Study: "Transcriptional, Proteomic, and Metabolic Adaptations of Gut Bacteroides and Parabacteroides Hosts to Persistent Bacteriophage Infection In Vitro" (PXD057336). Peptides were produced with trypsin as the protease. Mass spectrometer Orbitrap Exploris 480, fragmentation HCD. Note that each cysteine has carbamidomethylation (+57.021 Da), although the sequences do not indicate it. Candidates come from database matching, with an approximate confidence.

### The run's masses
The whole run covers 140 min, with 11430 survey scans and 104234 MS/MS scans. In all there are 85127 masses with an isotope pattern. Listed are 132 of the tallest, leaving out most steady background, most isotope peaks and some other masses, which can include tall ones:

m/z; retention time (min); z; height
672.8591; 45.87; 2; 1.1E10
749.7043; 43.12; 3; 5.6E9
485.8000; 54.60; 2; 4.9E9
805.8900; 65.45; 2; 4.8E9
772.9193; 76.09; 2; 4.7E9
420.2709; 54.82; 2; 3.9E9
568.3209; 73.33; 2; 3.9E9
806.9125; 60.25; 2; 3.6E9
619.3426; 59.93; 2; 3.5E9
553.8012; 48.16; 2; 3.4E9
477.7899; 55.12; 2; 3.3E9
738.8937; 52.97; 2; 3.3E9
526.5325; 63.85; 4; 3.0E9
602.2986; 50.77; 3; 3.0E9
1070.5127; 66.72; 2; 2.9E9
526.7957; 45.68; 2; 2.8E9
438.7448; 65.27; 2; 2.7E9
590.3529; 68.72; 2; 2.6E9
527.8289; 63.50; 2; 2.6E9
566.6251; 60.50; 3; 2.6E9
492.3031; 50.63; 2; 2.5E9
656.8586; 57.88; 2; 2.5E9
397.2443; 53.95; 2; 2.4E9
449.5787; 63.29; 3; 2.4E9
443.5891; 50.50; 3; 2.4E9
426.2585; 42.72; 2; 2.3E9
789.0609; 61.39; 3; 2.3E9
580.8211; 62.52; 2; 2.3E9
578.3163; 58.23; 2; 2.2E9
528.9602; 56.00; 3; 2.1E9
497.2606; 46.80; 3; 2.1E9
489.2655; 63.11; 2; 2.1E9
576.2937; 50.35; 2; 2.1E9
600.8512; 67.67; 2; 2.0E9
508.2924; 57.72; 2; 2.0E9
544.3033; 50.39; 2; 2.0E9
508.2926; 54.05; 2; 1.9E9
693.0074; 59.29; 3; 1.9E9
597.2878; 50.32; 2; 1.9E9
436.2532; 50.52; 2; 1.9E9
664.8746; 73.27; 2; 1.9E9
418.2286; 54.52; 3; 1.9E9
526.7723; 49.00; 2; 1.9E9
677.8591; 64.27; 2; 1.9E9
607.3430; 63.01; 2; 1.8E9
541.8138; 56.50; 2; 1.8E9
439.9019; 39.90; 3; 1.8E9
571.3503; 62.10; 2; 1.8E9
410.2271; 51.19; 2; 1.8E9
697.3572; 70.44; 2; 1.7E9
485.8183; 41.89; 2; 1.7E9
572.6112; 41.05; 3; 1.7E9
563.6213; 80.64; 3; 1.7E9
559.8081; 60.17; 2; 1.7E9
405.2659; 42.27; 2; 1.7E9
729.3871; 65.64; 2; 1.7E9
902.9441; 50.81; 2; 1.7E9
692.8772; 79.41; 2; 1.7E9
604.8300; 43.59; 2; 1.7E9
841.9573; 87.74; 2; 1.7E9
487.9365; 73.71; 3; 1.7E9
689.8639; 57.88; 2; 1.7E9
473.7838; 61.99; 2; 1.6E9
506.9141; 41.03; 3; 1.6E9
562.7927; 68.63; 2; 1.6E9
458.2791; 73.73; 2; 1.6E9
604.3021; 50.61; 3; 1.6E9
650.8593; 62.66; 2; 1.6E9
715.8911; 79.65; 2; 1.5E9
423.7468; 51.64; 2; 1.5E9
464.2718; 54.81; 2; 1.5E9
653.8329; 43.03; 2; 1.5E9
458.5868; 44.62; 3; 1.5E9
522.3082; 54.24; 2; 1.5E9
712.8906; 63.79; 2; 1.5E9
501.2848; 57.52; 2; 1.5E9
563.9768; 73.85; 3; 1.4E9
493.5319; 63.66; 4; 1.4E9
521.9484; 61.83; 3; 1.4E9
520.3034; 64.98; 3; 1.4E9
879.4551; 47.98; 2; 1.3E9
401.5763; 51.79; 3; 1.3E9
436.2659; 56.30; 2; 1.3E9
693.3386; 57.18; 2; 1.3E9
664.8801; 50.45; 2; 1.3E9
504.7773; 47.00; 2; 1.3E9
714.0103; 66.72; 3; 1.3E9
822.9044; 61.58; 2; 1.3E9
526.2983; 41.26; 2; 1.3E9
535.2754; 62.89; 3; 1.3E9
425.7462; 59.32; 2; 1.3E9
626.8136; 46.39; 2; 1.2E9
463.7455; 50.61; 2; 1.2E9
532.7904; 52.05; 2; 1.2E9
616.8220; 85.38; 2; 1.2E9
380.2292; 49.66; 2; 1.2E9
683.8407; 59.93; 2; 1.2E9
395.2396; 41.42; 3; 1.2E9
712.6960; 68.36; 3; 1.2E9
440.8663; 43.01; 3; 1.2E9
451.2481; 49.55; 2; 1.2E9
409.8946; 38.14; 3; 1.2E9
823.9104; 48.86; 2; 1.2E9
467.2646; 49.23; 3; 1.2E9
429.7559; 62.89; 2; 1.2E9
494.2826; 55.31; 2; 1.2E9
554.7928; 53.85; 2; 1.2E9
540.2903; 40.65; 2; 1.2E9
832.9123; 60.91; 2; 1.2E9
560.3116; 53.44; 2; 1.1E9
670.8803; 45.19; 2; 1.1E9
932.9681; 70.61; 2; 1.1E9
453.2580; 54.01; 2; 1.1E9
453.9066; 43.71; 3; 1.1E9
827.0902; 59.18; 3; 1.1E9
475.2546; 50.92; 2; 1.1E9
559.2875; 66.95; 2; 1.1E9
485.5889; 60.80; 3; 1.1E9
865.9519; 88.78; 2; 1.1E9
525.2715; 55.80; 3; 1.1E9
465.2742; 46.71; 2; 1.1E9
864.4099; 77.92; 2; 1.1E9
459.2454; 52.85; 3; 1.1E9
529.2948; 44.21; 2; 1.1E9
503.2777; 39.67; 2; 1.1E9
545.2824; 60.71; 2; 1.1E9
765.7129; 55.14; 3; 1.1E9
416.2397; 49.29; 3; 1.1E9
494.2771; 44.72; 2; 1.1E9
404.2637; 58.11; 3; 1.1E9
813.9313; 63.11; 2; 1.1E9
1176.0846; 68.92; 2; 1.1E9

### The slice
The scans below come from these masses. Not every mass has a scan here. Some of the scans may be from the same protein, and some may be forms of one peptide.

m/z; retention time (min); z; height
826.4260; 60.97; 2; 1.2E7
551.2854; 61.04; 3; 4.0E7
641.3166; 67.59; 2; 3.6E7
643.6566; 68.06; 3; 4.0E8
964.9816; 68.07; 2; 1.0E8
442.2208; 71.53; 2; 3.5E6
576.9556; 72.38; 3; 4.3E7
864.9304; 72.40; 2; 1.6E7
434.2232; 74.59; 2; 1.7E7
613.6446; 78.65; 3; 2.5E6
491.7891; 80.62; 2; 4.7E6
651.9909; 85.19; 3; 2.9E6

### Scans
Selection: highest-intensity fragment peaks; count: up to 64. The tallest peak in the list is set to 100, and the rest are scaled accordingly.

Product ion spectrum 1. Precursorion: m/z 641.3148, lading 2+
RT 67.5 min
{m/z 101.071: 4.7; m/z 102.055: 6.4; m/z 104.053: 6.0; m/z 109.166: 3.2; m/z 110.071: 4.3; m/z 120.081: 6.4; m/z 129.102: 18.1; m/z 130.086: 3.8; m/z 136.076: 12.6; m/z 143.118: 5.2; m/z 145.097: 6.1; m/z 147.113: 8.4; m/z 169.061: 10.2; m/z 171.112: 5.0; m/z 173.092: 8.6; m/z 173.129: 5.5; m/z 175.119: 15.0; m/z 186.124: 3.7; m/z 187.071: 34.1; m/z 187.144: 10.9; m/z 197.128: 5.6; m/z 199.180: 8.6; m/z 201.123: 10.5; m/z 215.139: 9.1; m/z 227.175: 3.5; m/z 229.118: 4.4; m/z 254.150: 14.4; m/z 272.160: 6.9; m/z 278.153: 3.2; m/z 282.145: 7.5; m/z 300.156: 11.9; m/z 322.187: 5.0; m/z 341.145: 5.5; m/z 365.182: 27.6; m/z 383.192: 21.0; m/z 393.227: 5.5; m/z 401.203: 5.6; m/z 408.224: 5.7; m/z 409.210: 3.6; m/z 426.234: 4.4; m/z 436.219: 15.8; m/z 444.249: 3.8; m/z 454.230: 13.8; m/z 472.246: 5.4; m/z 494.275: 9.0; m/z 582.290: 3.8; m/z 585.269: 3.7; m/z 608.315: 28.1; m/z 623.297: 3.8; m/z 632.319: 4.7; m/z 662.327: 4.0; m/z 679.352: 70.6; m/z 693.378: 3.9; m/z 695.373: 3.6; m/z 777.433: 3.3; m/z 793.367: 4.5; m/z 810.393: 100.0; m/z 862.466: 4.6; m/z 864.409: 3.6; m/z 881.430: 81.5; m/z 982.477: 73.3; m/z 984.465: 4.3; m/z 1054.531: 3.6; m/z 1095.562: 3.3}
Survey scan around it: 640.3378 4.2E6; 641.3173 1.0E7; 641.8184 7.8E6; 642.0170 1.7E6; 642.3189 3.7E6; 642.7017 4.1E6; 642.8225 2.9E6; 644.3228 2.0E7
Matched peaks: 810.393 -> y7, 881.430 -> y8, 982.477 -> y9, 679.352 -> y6, 187.071 -> b2, 608.315 -> y5, 383.192 -> b4-H2O, 175.119 -> y1, 454.230 -> b5-H2O, 300.156 -> b3, 187.144 -> internal-LT-CO, 169.061 -> b2-H2O, 215.139 -> internal-LT, 494.275 -> y4, 173.092 -> internal-TA, 282.145 -> b3-H2O, 272.160 -> a3, 102.055 -> a1, 120.081 -> imm F, 145.097 -> internal-TA-CO, 104.053 -> imm M, 197.128 -> internal-LT-H2O, 401.203 -> b4, 393.227 -> y3, 143.118 -> internal-GL-CO, 322.187 -> y2, 171.112 -> internal-GL, 793.367 -> y7-NH3, 662.327 -> y6-NH3, 585.269 -> b6-H2O, 864.409 -> y8-NH3, 1095.562 -> y10
Shortlist:
- EGLTAMANTAFR - 99%

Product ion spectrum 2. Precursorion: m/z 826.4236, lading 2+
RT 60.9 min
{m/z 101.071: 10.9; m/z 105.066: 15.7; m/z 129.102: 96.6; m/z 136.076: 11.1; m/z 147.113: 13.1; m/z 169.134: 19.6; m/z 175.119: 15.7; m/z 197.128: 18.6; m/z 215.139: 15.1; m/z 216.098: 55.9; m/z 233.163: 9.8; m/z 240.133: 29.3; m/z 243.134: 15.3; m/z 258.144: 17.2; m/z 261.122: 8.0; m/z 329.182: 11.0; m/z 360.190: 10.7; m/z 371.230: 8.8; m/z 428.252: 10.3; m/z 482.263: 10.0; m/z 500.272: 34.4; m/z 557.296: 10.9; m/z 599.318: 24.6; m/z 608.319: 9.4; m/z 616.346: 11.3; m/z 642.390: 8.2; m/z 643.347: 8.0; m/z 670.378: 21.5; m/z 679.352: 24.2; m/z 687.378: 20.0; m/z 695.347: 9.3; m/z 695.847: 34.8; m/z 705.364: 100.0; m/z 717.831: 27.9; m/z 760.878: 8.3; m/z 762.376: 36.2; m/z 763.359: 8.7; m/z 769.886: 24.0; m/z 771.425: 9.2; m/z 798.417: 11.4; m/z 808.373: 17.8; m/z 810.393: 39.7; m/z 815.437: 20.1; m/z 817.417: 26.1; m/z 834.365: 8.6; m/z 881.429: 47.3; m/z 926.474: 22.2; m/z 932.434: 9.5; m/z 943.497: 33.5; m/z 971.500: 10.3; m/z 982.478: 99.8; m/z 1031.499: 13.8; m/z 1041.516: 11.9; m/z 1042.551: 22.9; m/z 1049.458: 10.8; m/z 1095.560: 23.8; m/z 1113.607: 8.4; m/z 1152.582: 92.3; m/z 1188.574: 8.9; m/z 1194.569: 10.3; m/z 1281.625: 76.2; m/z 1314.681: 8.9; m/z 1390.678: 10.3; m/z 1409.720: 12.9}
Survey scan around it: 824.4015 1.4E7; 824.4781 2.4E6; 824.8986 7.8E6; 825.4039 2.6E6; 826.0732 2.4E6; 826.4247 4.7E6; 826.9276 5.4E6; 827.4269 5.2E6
Compared with scan 1, this peptide measures about 370.22 Da heavier. Recurring here: scan 1's y1, y5, y6, y7, y8, y9 and y10. Shifted by that mass: that scan's b2 to 557.296 (b5 here), b3 to 670.378 (b6 here), b4 to 771.425 (b7 here).
Matched peaks: 705.364 -> y13++, 982.478 -> y9, 1152.582 -> y11, 1281.625 -> y12, 216.098 -> internal-NT, 881.429 -> y8, 810.393 -> y7, 500.272 -> b4, 240.133 -> internal-EK-H2O, 817.417 -> precursor-H2O++, 679.352 -> y6, 769.886 -> y14++, 1095.560 -> y10, 670.378 -> b6, 258.144 -> internal-EK, 175.119 -> y1, 243.134 -> b2, 215.139 -> a2, 1409.720 -> y13, 557.296 -> b5, 428.252 -> internal-KEGL, 482.263 -> b4-H2O, 608.319 -> y5, 771.425 -> b7, 371.230 -> b3, 760.878 -> y14-H2O++
Shortlist:
- IEKEGLTAMANTAFR - 99%

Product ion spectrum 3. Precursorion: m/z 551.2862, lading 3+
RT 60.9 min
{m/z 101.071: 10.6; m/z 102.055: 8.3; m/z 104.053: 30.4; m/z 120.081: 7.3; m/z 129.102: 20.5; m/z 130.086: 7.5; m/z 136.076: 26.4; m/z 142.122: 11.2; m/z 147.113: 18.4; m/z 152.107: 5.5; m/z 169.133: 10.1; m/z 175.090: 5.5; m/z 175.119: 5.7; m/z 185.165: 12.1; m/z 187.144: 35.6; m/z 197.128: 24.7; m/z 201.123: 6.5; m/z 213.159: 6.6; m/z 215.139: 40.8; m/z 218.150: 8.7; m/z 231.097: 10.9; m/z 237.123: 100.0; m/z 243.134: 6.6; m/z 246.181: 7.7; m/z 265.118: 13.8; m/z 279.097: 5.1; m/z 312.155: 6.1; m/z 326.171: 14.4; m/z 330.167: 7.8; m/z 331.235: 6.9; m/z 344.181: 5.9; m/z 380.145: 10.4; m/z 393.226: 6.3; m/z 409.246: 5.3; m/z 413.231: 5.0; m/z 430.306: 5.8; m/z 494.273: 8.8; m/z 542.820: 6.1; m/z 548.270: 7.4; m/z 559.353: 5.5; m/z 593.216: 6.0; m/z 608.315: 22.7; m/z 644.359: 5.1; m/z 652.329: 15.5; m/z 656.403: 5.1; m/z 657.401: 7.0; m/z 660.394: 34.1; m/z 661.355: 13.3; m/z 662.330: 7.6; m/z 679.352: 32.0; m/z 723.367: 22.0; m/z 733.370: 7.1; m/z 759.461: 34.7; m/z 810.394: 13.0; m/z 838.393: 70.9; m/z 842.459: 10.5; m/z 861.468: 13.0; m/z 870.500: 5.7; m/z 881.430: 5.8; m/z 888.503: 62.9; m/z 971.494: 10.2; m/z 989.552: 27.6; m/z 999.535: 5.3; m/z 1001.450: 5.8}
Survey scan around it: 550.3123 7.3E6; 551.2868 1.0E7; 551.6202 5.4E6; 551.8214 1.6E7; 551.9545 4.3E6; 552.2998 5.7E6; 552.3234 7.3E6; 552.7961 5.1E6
Same neutral mass as scan 2, at another charge and at about the same time. The peaks in common include scan 2's b2, y1, y5, y6, y7 and y8.
Matched peaks: 215.139 -> a2, 679.352 -> y6, 104.053 -> imm M, 608.315 -> y5, 810.394 -> y7, 842.459 -> b8, 494.273 -> y4, 102.055 -> imm E, 662.330 -> y6-NH3, 120.081 -> imm F, 243.134 -> b2, 393.226 -> y3, 881.430 -> y8, 175.119 -> y1
Shortlist:
- IEKEGLTAMANTAFR - 99%
Probably co-isolated: LTEVTEVLAK (2+), giving 147.113 -> y1, 218.150 -> y2, 331.235 -> y3, 344.181 -> b3, 430.306 -> y4, 660.394 -> y6, 759.461 -> y7, 888.503 -> y8, 989.552 -> y9

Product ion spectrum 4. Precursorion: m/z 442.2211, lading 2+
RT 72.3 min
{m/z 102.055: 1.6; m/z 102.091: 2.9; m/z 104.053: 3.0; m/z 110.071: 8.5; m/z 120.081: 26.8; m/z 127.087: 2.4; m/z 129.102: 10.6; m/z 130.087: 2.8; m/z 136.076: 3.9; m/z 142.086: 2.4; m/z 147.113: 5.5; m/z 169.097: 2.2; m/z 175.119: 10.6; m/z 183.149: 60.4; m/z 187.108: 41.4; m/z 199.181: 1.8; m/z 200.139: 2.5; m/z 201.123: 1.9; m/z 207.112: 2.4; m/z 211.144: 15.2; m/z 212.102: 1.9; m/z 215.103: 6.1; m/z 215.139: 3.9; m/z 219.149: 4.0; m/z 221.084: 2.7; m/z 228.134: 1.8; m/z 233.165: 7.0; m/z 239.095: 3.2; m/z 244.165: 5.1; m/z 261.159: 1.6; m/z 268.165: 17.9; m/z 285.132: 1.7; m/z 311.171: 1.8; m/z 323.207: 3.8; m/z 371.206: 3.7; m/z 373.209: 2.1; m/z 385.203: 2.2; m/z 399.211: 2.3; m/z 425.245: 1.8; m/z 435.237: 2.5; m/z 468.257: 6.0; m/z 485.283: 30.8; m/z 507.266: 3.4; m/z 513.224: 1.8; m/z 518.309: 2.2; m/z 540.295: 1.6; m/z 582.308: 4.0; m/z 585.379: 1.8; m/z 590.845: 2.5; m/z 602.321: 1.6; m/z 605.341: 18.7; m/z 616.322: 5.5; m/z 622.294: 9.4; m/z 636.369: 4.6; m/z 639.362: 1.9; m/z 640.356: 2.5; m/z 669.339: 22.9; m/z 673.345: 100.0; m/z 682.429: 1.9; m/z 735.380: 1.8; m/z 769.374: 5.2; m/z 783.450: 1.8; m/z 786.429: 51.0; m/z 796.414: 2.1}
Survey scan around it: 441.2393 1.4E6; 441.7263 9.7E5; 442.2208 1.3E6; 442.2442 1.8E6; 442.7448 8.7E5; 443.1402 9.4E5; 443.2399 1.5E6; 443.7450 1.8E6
Matched peaks: 187.108 -> a2, 120.081 -> imm F, 669.339 -> y5, 605.341 -> y5-CH4SO, 175.119 -> y1, 215.103 -> b2, 582.308 -> y4, 104.053 -> imm M, 435.237 -> y3, 518.309 -> y4-CH4SO
Shortlist:
- DVSFM(ox)LR - 95%

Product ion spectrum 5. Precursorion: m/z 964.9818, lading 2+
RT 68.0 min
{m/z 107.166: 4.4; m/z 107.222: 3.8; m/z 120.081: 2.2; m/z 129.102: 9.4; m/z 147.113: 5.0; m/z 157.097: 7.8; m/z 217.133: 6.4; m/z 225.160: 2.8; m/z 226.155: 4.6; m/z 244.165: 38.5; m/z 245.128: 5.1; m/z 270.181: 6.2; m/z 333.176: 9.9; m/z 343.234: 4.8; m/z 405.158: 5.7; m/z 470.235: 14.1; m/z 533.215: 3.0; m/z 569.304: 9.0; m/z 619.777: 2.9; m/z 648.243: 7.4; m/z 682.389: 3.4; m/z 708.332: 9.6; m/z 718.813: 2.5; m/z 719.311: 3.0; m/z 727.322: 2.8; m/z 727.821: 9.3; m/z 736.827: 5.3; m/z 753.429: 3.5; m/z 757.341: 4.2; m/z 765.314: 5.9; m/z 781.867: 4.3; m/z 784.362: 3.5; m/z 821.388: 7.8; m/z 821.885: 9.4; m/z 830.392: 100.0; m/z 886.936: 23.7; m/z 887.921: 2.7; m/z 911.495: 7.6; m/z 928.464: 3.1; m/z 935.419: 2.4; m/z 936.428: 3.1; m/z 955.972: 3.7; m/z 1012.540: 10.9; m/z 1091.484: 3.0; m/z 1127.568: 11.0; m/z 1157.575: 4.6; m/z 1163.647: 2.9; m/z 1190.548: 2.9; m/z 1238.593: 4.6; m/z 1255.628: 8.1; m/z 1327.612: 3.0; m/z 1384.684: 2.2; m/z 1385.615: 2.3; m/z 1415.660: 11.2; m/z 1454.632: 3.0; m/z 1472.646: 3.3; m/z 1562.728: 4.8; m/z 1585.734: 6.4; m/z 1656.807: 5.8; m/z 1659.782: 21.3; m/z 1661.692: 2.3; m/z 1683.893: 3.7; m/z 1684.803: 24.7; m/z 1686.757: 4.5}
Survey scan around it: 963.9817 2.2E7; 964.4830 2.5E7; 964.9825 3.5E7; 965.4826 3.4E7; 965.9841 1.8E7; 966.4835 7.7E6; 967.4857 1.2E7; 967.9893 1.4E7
Matched peaks: 830.392 -> y15++, 886.936 -> y16++, 1659.782 -> y15, 470.235 -> y4, 1415.660 -> y13, 1127.568 -> y11, 1012.540 -> y10, 333.176 -> y3, 708.332 -> y13++, 821.885 -> y15-NH3++, 129.102 -> a2, 569.304 -> y5, 1255.628 -> y12, 157.097 -> b2, 821.388 -> y15-H2O++, 911.495 -> y9, 648.243 -> internal-PFCQD, 217.133 -> internal-PF-CO, 270.181 -> b3, 405.158 -> internal-PFC, 245.128 -> internal-PF, 147.113 -> y1, 1562.728 -> y14, 1238.593 -> y12-NH3, 781.867 -> y14++, 955.972 -> precursor-H2O++, 753.429 -> y7, 682.389 -> y6, 533.215 -> internal-PFCQ, 120.081 -> imm F
Shortlist:
- GVLPFCQDTGTAIVHGEK - 99%

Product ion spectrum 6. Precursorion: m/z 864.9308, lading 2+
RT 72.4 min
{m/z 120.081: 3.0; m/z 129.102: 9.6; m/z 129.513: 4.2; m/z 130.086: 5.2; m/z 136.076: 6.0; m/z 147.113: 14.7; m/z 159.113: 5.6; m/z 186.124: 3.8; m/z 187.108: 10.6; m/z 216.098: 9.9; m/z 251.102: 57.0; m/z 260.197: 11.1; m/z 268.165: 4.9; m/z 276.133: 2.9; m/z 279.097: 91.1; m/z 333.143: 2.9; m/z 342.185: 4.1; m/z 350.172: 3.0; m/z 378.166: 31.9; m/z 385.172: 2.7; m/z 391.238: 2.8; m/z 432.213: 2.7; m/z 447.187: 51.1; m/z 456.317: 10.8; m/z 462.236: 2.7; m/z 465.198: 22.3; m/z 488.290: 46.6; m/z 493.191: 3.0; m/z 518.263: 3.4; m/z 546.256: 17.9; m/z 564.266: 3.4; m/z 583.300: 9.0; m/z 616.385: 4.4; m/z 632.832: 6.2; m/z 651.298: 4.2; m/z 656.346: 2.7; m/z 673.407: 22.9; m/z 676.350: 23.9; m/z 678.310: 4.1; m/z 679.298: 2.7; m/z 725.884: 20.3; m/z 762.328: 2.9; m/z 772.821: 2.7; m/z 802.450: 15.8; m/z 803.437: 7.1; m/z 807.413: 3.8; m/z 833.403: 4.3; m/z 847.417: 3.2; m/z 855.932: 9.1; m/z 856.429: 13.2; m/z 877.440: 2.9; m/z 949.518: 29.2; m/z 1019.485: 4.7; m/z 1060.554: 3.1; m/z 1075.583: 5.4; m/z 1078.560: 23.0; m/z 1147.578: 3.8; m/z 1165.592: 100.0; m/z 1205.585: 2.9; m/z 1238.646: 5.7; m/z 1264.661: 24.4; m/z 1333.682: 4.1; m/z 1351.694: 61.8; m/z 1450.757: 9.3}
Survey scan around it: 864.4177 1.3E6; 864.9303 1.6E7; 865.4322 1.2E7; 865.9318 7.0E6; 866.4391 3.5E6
Matched peaks: 1165.592 -> y10, 279.097 -> b2, 1351.694 -> y12, 251.102 -> a2, 447.187 -> b4-H2O, 488.290 -> y4, 378.166 -> b3, 949.518 -> y8, 1264.661 -> y11, 676.350 -> y12++, 1078.560 -> y9, 673.407 -> y6, 465.198 -> b4, 725.884 -> y13++, 546.256 -> b5-H2O, 802.450 -> y7, 147.113 -> y1, 260.197 -> y2, 187.108 -> internal-VS, 129.102 -> y1-H2O, 1450.757 -> y13, 583.300 -> y10++, 632.832 -> y11++, 136.076 -> imm Y, 159.113 -> internal-VS-CO, 130.086 -> y1-NH3, 616.385 -> y5, 651.298 -> b6, 342.185 -> internal-PML, 1333.682 -> y12-H2O, 186.124 -> internal-GK, 1147.578 -> y10-H2O, 807.413 -> y14++, 564.266 -> b5, 1060.554 -> y9-H2O, 350.172 -> a3, 120.081 -> imm F, 493.191 -> internal-SEFE, 762.328 -> b7-H2O, 391.238 -> y3, 462.236 -> internal-FEGK
Shortlist:
- DYVSVSEFEGKPMLK - 99%

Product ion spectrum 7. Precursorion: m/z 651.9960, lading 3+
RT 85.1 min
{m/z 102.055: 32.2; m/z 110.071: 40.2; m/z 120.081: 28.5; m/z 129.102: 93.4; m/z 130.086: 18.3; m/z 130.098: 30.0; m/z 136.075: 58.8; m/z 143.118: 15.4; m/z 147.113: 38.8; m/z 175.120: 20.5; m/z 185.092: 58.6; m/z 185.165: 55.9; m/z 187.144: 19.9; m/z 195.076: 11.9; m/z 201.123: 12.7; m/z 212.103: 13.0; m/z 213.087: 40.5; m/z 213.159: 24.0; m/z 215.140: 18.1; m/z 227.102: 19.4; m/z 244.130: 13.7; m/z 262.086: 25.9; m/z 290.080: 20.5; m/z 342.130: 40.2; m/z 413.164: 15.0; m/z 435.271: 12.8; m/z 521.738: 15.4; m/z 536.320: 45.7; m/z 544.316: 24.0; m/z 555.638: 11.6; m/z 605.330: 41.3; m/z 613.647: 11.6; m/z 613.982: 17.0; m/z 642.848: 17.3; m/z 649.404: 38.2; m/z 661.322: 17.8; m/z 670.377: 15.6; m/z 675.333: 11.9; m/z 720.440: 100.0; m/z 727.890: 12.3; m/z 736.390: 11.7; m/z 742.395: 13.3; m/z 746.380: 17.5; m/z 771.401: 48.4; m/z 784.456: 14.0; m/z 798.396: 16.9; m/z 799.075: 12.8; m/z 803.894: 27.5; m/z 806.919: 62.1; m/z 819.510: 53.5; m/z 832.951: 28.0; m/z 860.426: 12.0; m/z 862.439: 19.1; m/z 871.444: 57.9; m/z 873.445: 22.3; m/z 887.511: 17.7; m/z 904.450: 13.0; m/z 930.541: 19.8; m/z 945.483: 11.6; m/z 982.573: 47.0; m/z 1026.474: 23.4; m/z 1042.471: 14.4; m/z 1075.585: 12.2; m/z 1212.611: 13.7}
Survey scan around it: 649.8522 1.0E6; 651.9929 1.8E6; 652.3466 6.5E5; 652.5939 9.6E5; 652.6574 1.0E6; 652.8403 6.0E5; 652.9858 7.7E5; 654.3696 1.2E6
Matched peaks: 720.440 -> y6, 806.919 -> y14++, 136.075 -> imm Y, 185.092 -> a2, 871.444 -> y15++, 819.510 -> y7, 771.401 -> y13++, 982.573 -> y8, 536.320 -> y4, 213.087 -> b2, 342.130 -> b3, 649.404 -> y5, 102.055 -> imm E, 120.081 -> imm F, 175.120 -> y1, 187.144 -> internal-LT-CO, 227.102 -> internal-PE, 862.439 -> y15-H2O++, 215.140 -> internal-LT, 613.982 -> y16+++ isotope, 670.377 -> y11++, 413.164 -> b4, 244.130 -> internal-DK, 435.271 -> y3, 727.890 -> y12++, 195.076 -> b2-H2O, 613.647 -> y16+++
Shortlist:
- DPEASDNDKYVALTFLR - 90%

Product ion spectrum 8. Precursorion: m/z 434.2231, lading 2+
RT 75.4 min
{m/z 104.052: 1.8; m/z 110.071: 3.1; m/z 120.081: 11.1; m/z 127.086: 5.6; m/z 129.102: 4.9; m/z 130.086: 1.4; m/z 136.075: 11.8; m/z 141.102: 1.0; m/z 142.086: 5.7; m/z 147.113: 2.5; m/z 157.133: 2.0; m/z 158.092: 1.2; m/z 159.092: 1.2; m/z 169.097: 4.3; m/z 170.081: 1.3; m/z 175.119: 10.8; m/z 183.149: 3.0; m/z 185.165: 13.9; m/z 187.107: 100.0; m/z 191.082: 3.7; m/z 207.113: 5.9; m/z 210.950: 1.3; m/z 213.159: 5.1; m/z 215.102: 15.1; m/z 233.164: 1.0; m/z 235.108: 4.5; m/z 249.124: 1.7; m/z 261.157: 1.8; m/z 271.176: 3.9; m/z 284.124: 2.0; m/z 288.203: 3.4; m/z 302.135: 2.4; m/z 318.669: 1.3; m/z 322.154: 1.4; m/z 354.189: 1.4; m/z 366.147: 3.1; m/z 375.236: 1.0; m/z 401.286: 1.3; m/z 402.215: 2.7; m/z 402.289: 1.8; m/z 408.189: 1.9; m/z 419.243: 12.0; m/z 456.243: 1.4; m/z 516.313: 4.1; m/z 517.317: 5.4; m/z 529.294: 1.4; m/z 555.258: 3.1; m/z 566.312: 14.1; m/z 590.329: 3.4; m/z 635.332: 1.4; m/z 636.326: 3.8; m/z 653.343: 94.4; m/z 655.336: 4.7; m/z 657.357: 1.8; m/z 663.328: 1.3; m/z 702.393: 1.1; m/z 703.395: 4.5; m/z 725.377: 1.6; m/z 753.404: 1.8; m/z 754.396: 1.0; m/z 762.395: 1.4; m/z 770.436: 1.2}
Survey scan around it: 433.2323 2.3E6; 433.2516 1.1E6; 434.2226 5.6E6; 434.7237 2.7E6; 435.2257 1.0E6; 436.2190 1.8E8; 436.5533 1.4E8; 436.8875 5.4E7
Against scan 4, this peptide measures about 16.00 Da lighter. Recurring here: that scan's b2 and y1. Moved by the same mass: scan 4's y3 to 419.243, y4 to 566.312, y5 to 653.343.
Matched peaks: 187.107 -> a2, 653.343 -> y5, 215.102 -> b2, 566.312 -> y4, 419.243 -> y3, 120.081 -> imm F, 175.119 -> y1, 207.113 -> internal-SF-CO, 235.108 -> internal-SF, 271.176 -> y2-NH3, 288.203 -> y2, 366.147 -> internal-SFM, 402.215 -> y3-NH3, 302.135 -> b3, 284.124 -> b3-H2O, 104.052 -> imm M, 635.332 -> y5-H2O, 158.092 -> y1-NH3
Shortlist:
- DVSFMLR - 99%

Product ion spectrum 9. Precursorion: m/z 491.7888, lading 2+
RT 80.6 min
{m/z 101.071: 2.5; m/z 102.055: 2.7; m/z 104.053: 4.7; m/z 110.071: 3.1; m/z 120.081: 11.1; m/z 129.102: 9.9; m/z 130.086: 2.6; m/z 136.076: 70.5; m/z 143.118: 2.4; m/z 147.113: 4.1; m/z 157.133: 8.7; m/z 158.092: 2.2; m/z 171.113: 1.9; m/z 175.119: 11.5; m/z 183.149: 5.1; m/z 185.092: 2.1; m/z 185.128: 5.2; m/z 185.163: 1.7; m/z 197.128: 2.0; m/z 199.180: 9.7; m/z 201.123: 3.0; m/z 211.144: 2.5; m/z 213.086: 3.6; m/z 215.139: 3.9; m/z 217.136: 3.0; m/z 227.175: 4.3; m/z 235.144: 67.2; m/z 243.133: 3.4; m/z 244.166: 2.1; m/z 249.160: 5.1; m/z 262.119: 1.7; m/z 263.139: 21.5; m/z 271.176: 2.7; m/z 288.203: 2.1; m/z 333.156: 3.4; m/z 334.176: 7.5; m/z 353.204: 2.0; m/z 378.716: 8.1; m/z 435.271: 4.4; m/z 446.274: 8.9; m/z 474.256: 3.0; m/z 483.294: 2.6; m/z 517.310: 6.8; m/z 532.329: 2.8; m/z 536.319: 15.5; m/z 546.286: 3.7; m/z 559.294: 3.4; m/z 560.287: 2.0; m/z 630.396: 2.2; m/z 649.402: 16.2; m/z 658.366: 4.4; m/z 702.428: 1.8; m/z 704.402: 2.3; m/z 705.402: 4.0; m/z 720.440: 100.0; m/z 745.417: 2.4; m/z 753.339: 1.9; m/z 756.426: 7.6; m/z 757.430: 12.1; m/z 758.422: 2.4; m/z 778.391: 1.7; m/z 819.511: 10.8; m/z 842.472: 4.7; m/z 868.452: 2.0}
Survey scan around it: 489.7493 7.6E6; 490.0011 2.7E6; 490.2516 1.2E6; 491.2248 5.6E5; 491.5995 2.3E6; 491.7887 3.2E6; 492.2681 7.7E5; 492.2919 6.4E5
Compared with scan 7, the neutral mass is about 971.40 Da lighter. Recurring here: that scan's y1, y3, y4, y5, y6 and y7.
Matched peaks: 720.440 -> y6, 136.076 -> imm Y, 235.144 -> a2, 263.139 -> b2, 649.402 -> y5, 536.319 -> y4, 175.119 -> y1, 120.081 -> imm F, 819.511 -> y7, 334.176 -> b3, 435.271 -> y3, 215.139 -> internal-LT, 271.176 -> y2-NH3, 143.118 -> internal-VA-CO, 158.092 -> y1-NH3, 288.203 -> y2, 197.128 -> internal-LT-H2O, 171.113 -> internal-VA, 702.428 -> y6-H2O
Shortlist:
- YVALTFLR - 99%
Probably co-isolated: ALFNNAPDLAGTIR (3+), giving 185.128 -> b2, 446.274 -> y4, 517.310 -> y5, 630.396 -> y6, 745.417 -> y7, 842.472 -> y8

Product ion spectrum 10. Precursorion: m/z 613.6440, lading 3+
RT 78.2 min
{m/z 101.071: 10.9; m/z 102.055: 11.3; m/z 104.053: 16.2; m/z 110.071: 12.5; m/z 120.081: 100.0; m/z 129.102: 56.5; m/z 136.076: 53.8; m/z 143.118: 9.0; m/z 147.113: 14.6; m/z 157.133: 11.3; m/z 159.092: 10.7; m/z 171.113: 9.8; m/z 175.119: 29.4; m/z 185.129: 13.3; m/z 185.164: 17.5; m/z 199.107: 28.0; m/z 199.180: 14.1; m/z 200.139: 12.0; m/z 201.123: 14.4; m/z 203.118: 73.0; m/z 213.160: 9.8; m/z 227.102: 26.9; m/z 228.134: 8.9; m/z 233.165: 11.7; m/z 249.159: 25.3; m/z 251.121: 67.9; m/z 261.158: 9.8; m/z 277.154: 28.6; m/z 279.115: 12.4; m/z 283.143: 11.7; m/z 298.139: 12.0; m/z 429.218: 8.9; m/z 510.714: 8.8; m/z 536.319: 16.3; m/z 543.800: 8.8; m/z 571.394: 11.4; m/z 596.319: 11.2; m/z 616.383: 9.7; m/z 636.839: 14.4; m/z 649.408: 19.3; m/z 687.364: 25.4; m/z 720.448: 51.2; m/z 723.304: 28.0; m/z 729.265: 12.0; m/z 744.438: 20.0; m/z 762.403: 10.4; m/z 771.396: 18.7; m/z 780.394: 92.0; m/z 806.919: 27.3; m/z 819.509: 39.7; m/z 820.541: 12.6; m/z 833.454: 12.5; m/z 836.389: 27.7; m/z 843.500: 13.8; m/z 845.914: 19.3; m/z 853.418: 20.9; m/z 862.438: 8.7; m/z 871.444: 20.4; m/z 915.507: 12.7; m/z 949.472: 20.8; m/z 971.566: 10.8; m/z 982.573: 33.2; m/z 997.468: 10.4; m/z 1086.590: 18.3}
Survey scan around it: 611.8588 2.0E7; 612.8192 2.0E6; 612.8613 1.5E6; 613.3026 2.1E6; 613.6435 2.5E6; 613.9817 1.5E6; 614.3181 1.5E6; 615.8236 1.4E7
Compared with scan 7, the neutral mass is about 115.06 Da lighter. The peaks in common include that scan's y4, y5, y6, y7, y8, y13++, y14++ and y15++.
Matched peaks: 120.081 -> imm F, 136.076 -> imm Y, 720.448 -> y6, 819.509 -> y7, 982.573 -> y8, 175.119 -> y1, 199.107 -> a2, 806.919 -> y14++, 227.102 -> b2, 871.444 -> y15++, 649.408 -> y5, 771.396 -> y13++, 536.319 -> y4, 298.139 -> b3, 729.265 -> b7, 102.055 -> imm E, 762.403 -> y13-H2O++, 510.714 -> b9++, 862.438 -> y15-H2O++
Shortlist:
- PEASDNDKYVALTFLR - 99%

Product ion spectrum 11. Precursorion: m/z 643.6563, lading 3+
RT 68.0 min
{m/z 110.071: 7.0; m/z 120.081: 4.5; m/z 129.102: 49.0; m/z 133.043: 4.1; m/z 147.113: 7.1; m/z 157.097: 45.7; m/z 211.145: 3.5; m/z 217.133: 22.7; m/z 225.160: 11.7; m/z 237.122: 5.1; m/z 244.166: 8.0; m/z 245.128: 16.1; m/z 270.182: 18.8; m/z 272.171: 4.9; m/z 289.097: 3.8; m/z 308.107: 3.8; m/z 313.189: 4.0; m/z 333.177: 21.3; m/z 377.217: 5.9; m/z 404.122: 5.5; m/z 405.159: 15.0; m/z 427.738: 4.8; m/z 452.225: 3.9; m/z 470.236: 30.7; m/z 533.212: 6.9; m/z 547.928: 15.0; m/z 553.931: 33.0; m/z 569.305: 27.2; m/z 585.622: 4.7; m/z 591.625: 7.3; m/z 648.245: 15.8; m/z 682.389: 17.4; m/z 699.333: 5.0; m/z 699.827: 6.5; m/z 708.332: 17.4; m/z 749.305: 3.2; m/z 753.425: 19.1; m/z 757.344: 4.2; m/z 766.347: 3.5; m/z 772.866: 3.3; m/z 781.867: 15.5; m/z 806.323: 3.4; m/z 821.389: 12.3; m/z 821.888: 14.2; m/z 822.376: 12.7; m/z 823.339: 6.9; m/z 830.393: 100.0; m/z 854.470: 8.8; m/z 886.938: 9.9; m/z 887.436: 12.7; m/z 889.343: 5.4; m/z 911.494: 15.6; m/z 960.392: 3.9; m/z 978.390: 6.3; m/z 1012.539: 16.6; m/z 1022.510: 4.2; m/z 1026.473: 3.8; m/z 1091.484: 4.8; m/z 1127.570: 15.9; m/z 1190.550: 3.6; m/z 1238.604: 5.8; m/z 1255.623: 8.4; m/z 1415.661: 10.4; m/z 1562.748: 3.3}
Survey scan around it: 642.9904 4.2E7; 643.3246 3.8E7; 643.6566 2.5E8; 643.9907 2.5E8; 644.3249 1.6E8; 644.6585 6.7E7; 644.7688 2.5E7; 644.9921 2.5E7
The same neutral mass as scan 5, in a different charge state and at about the same time. Recurring here: that scan's y10, y11, y12, y13, y13++, y14++, y15++ and y16++.
Matched peaks: 830.393 -> y15++, 129.102 -> a2, 157.097 -> b2, 553.931 -> y15+++, 470.236 -> y4, 569.305 -> y5, 217.133 -> internal-PF-CO, 333.177 -> y3, 753.425 -> y7, 270.182 -> b3, 708.332 -> y13++, 682.389 -> y6, 1012.539 -> y10, 245.128 -> internal-PF, 1127.570 -> y11, 648.245 -> internal-PFCQD, 911.494 -> y9, 781.867 -> y14++, 405.159 -> internal-PFC, 821.888 -> y15-H2O++ isotope, 887.436 -> y16++ isotope, 821.389 -> y15-H2O++, 1415.661 -> y13, 886.938 -> y16++, 854.470 -> y8, 1255.623 -> y12, 591.625 -> y16+++, 147.113 -> y1, 110.071 -> imm H, 699.827 -> y13-NH3++, 377.217 -> y7++, 1238.604 -> y12-NH3, 404.122 -> internal-CQD, 699.333 -> y13-H2O++, 427.738 -> y8++, 120.081 -> imm F, 133.043 -> imm C(cam), 452.225 -> y4-H2O, 308.107 -> internal-FC, 289.097 -> internal-CQ, 211.145 -> internal-LP, 772.866 -> y14-H2O++
Shortlist:
- GVLPFCQDTGTAIVHGEK - 99%

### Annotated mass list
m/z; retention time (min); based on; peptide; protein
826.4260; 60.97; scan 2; IEKEGLTAMANTAFR; Fumarate hydratase class I (A0AAQ0LSI1)
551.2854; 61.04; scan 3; IEKEGLTAMANTAFR; Fumarate hydratase class I (A0AAQ0LSI1)
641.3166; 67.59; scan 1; EGLTAMANTAFR; Fumarate hydratase class I (A0AAQ0LSI1)
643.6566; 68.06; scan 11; GVLPFCQDTGTAIVHGEK; Fumarate hydratase class I (A0AAQ0LSI1)
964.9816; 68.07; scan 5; GVLPFCQDTGTAIVHGEK; Fumarate hydratase class I (A0AAQ0LSI1)
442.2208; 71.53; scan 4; DVSFM(ox)LR; Fumarate hydratase class I (A0AAQ0LSI1)
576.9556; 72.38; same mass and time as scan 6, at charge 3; DYVSVSEFEGKPMLK; Fumarate hydratase class I (A0AAQ0LSI1)
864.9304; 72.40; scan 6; DYVSVSEFEGKPMLK; Fumarate hydratase class I (A0AAQ0LSI1)
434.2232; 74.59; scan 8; DVSFMLR; Fumarate hydratase class I (A0AAQ0LSI1)
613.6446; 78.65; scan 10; PEASDNDKYVALTFLR; Fumarate hydratase class I (A0AAQ0LSI1)
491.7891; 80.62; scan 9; YVALTFLR; Fumarate hydratase class I (A0AAQ0LSI1)
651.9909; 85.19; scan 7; DPEASDNDKYVALTFLR; Fumarate hydratase class I (A0AAQ0LSI1)

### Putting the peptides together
- Scans 1, 2, 3, 4, 5, 6, 7, 8, 9, 10 and 11: 8 peptides of Fumarate hydratase class I (DWX27_11400, A0AAQ0LSI1, Bacteroides intestinalis). These scans cover residues 28-64, 77-93 and 101-118 of its 546 residues.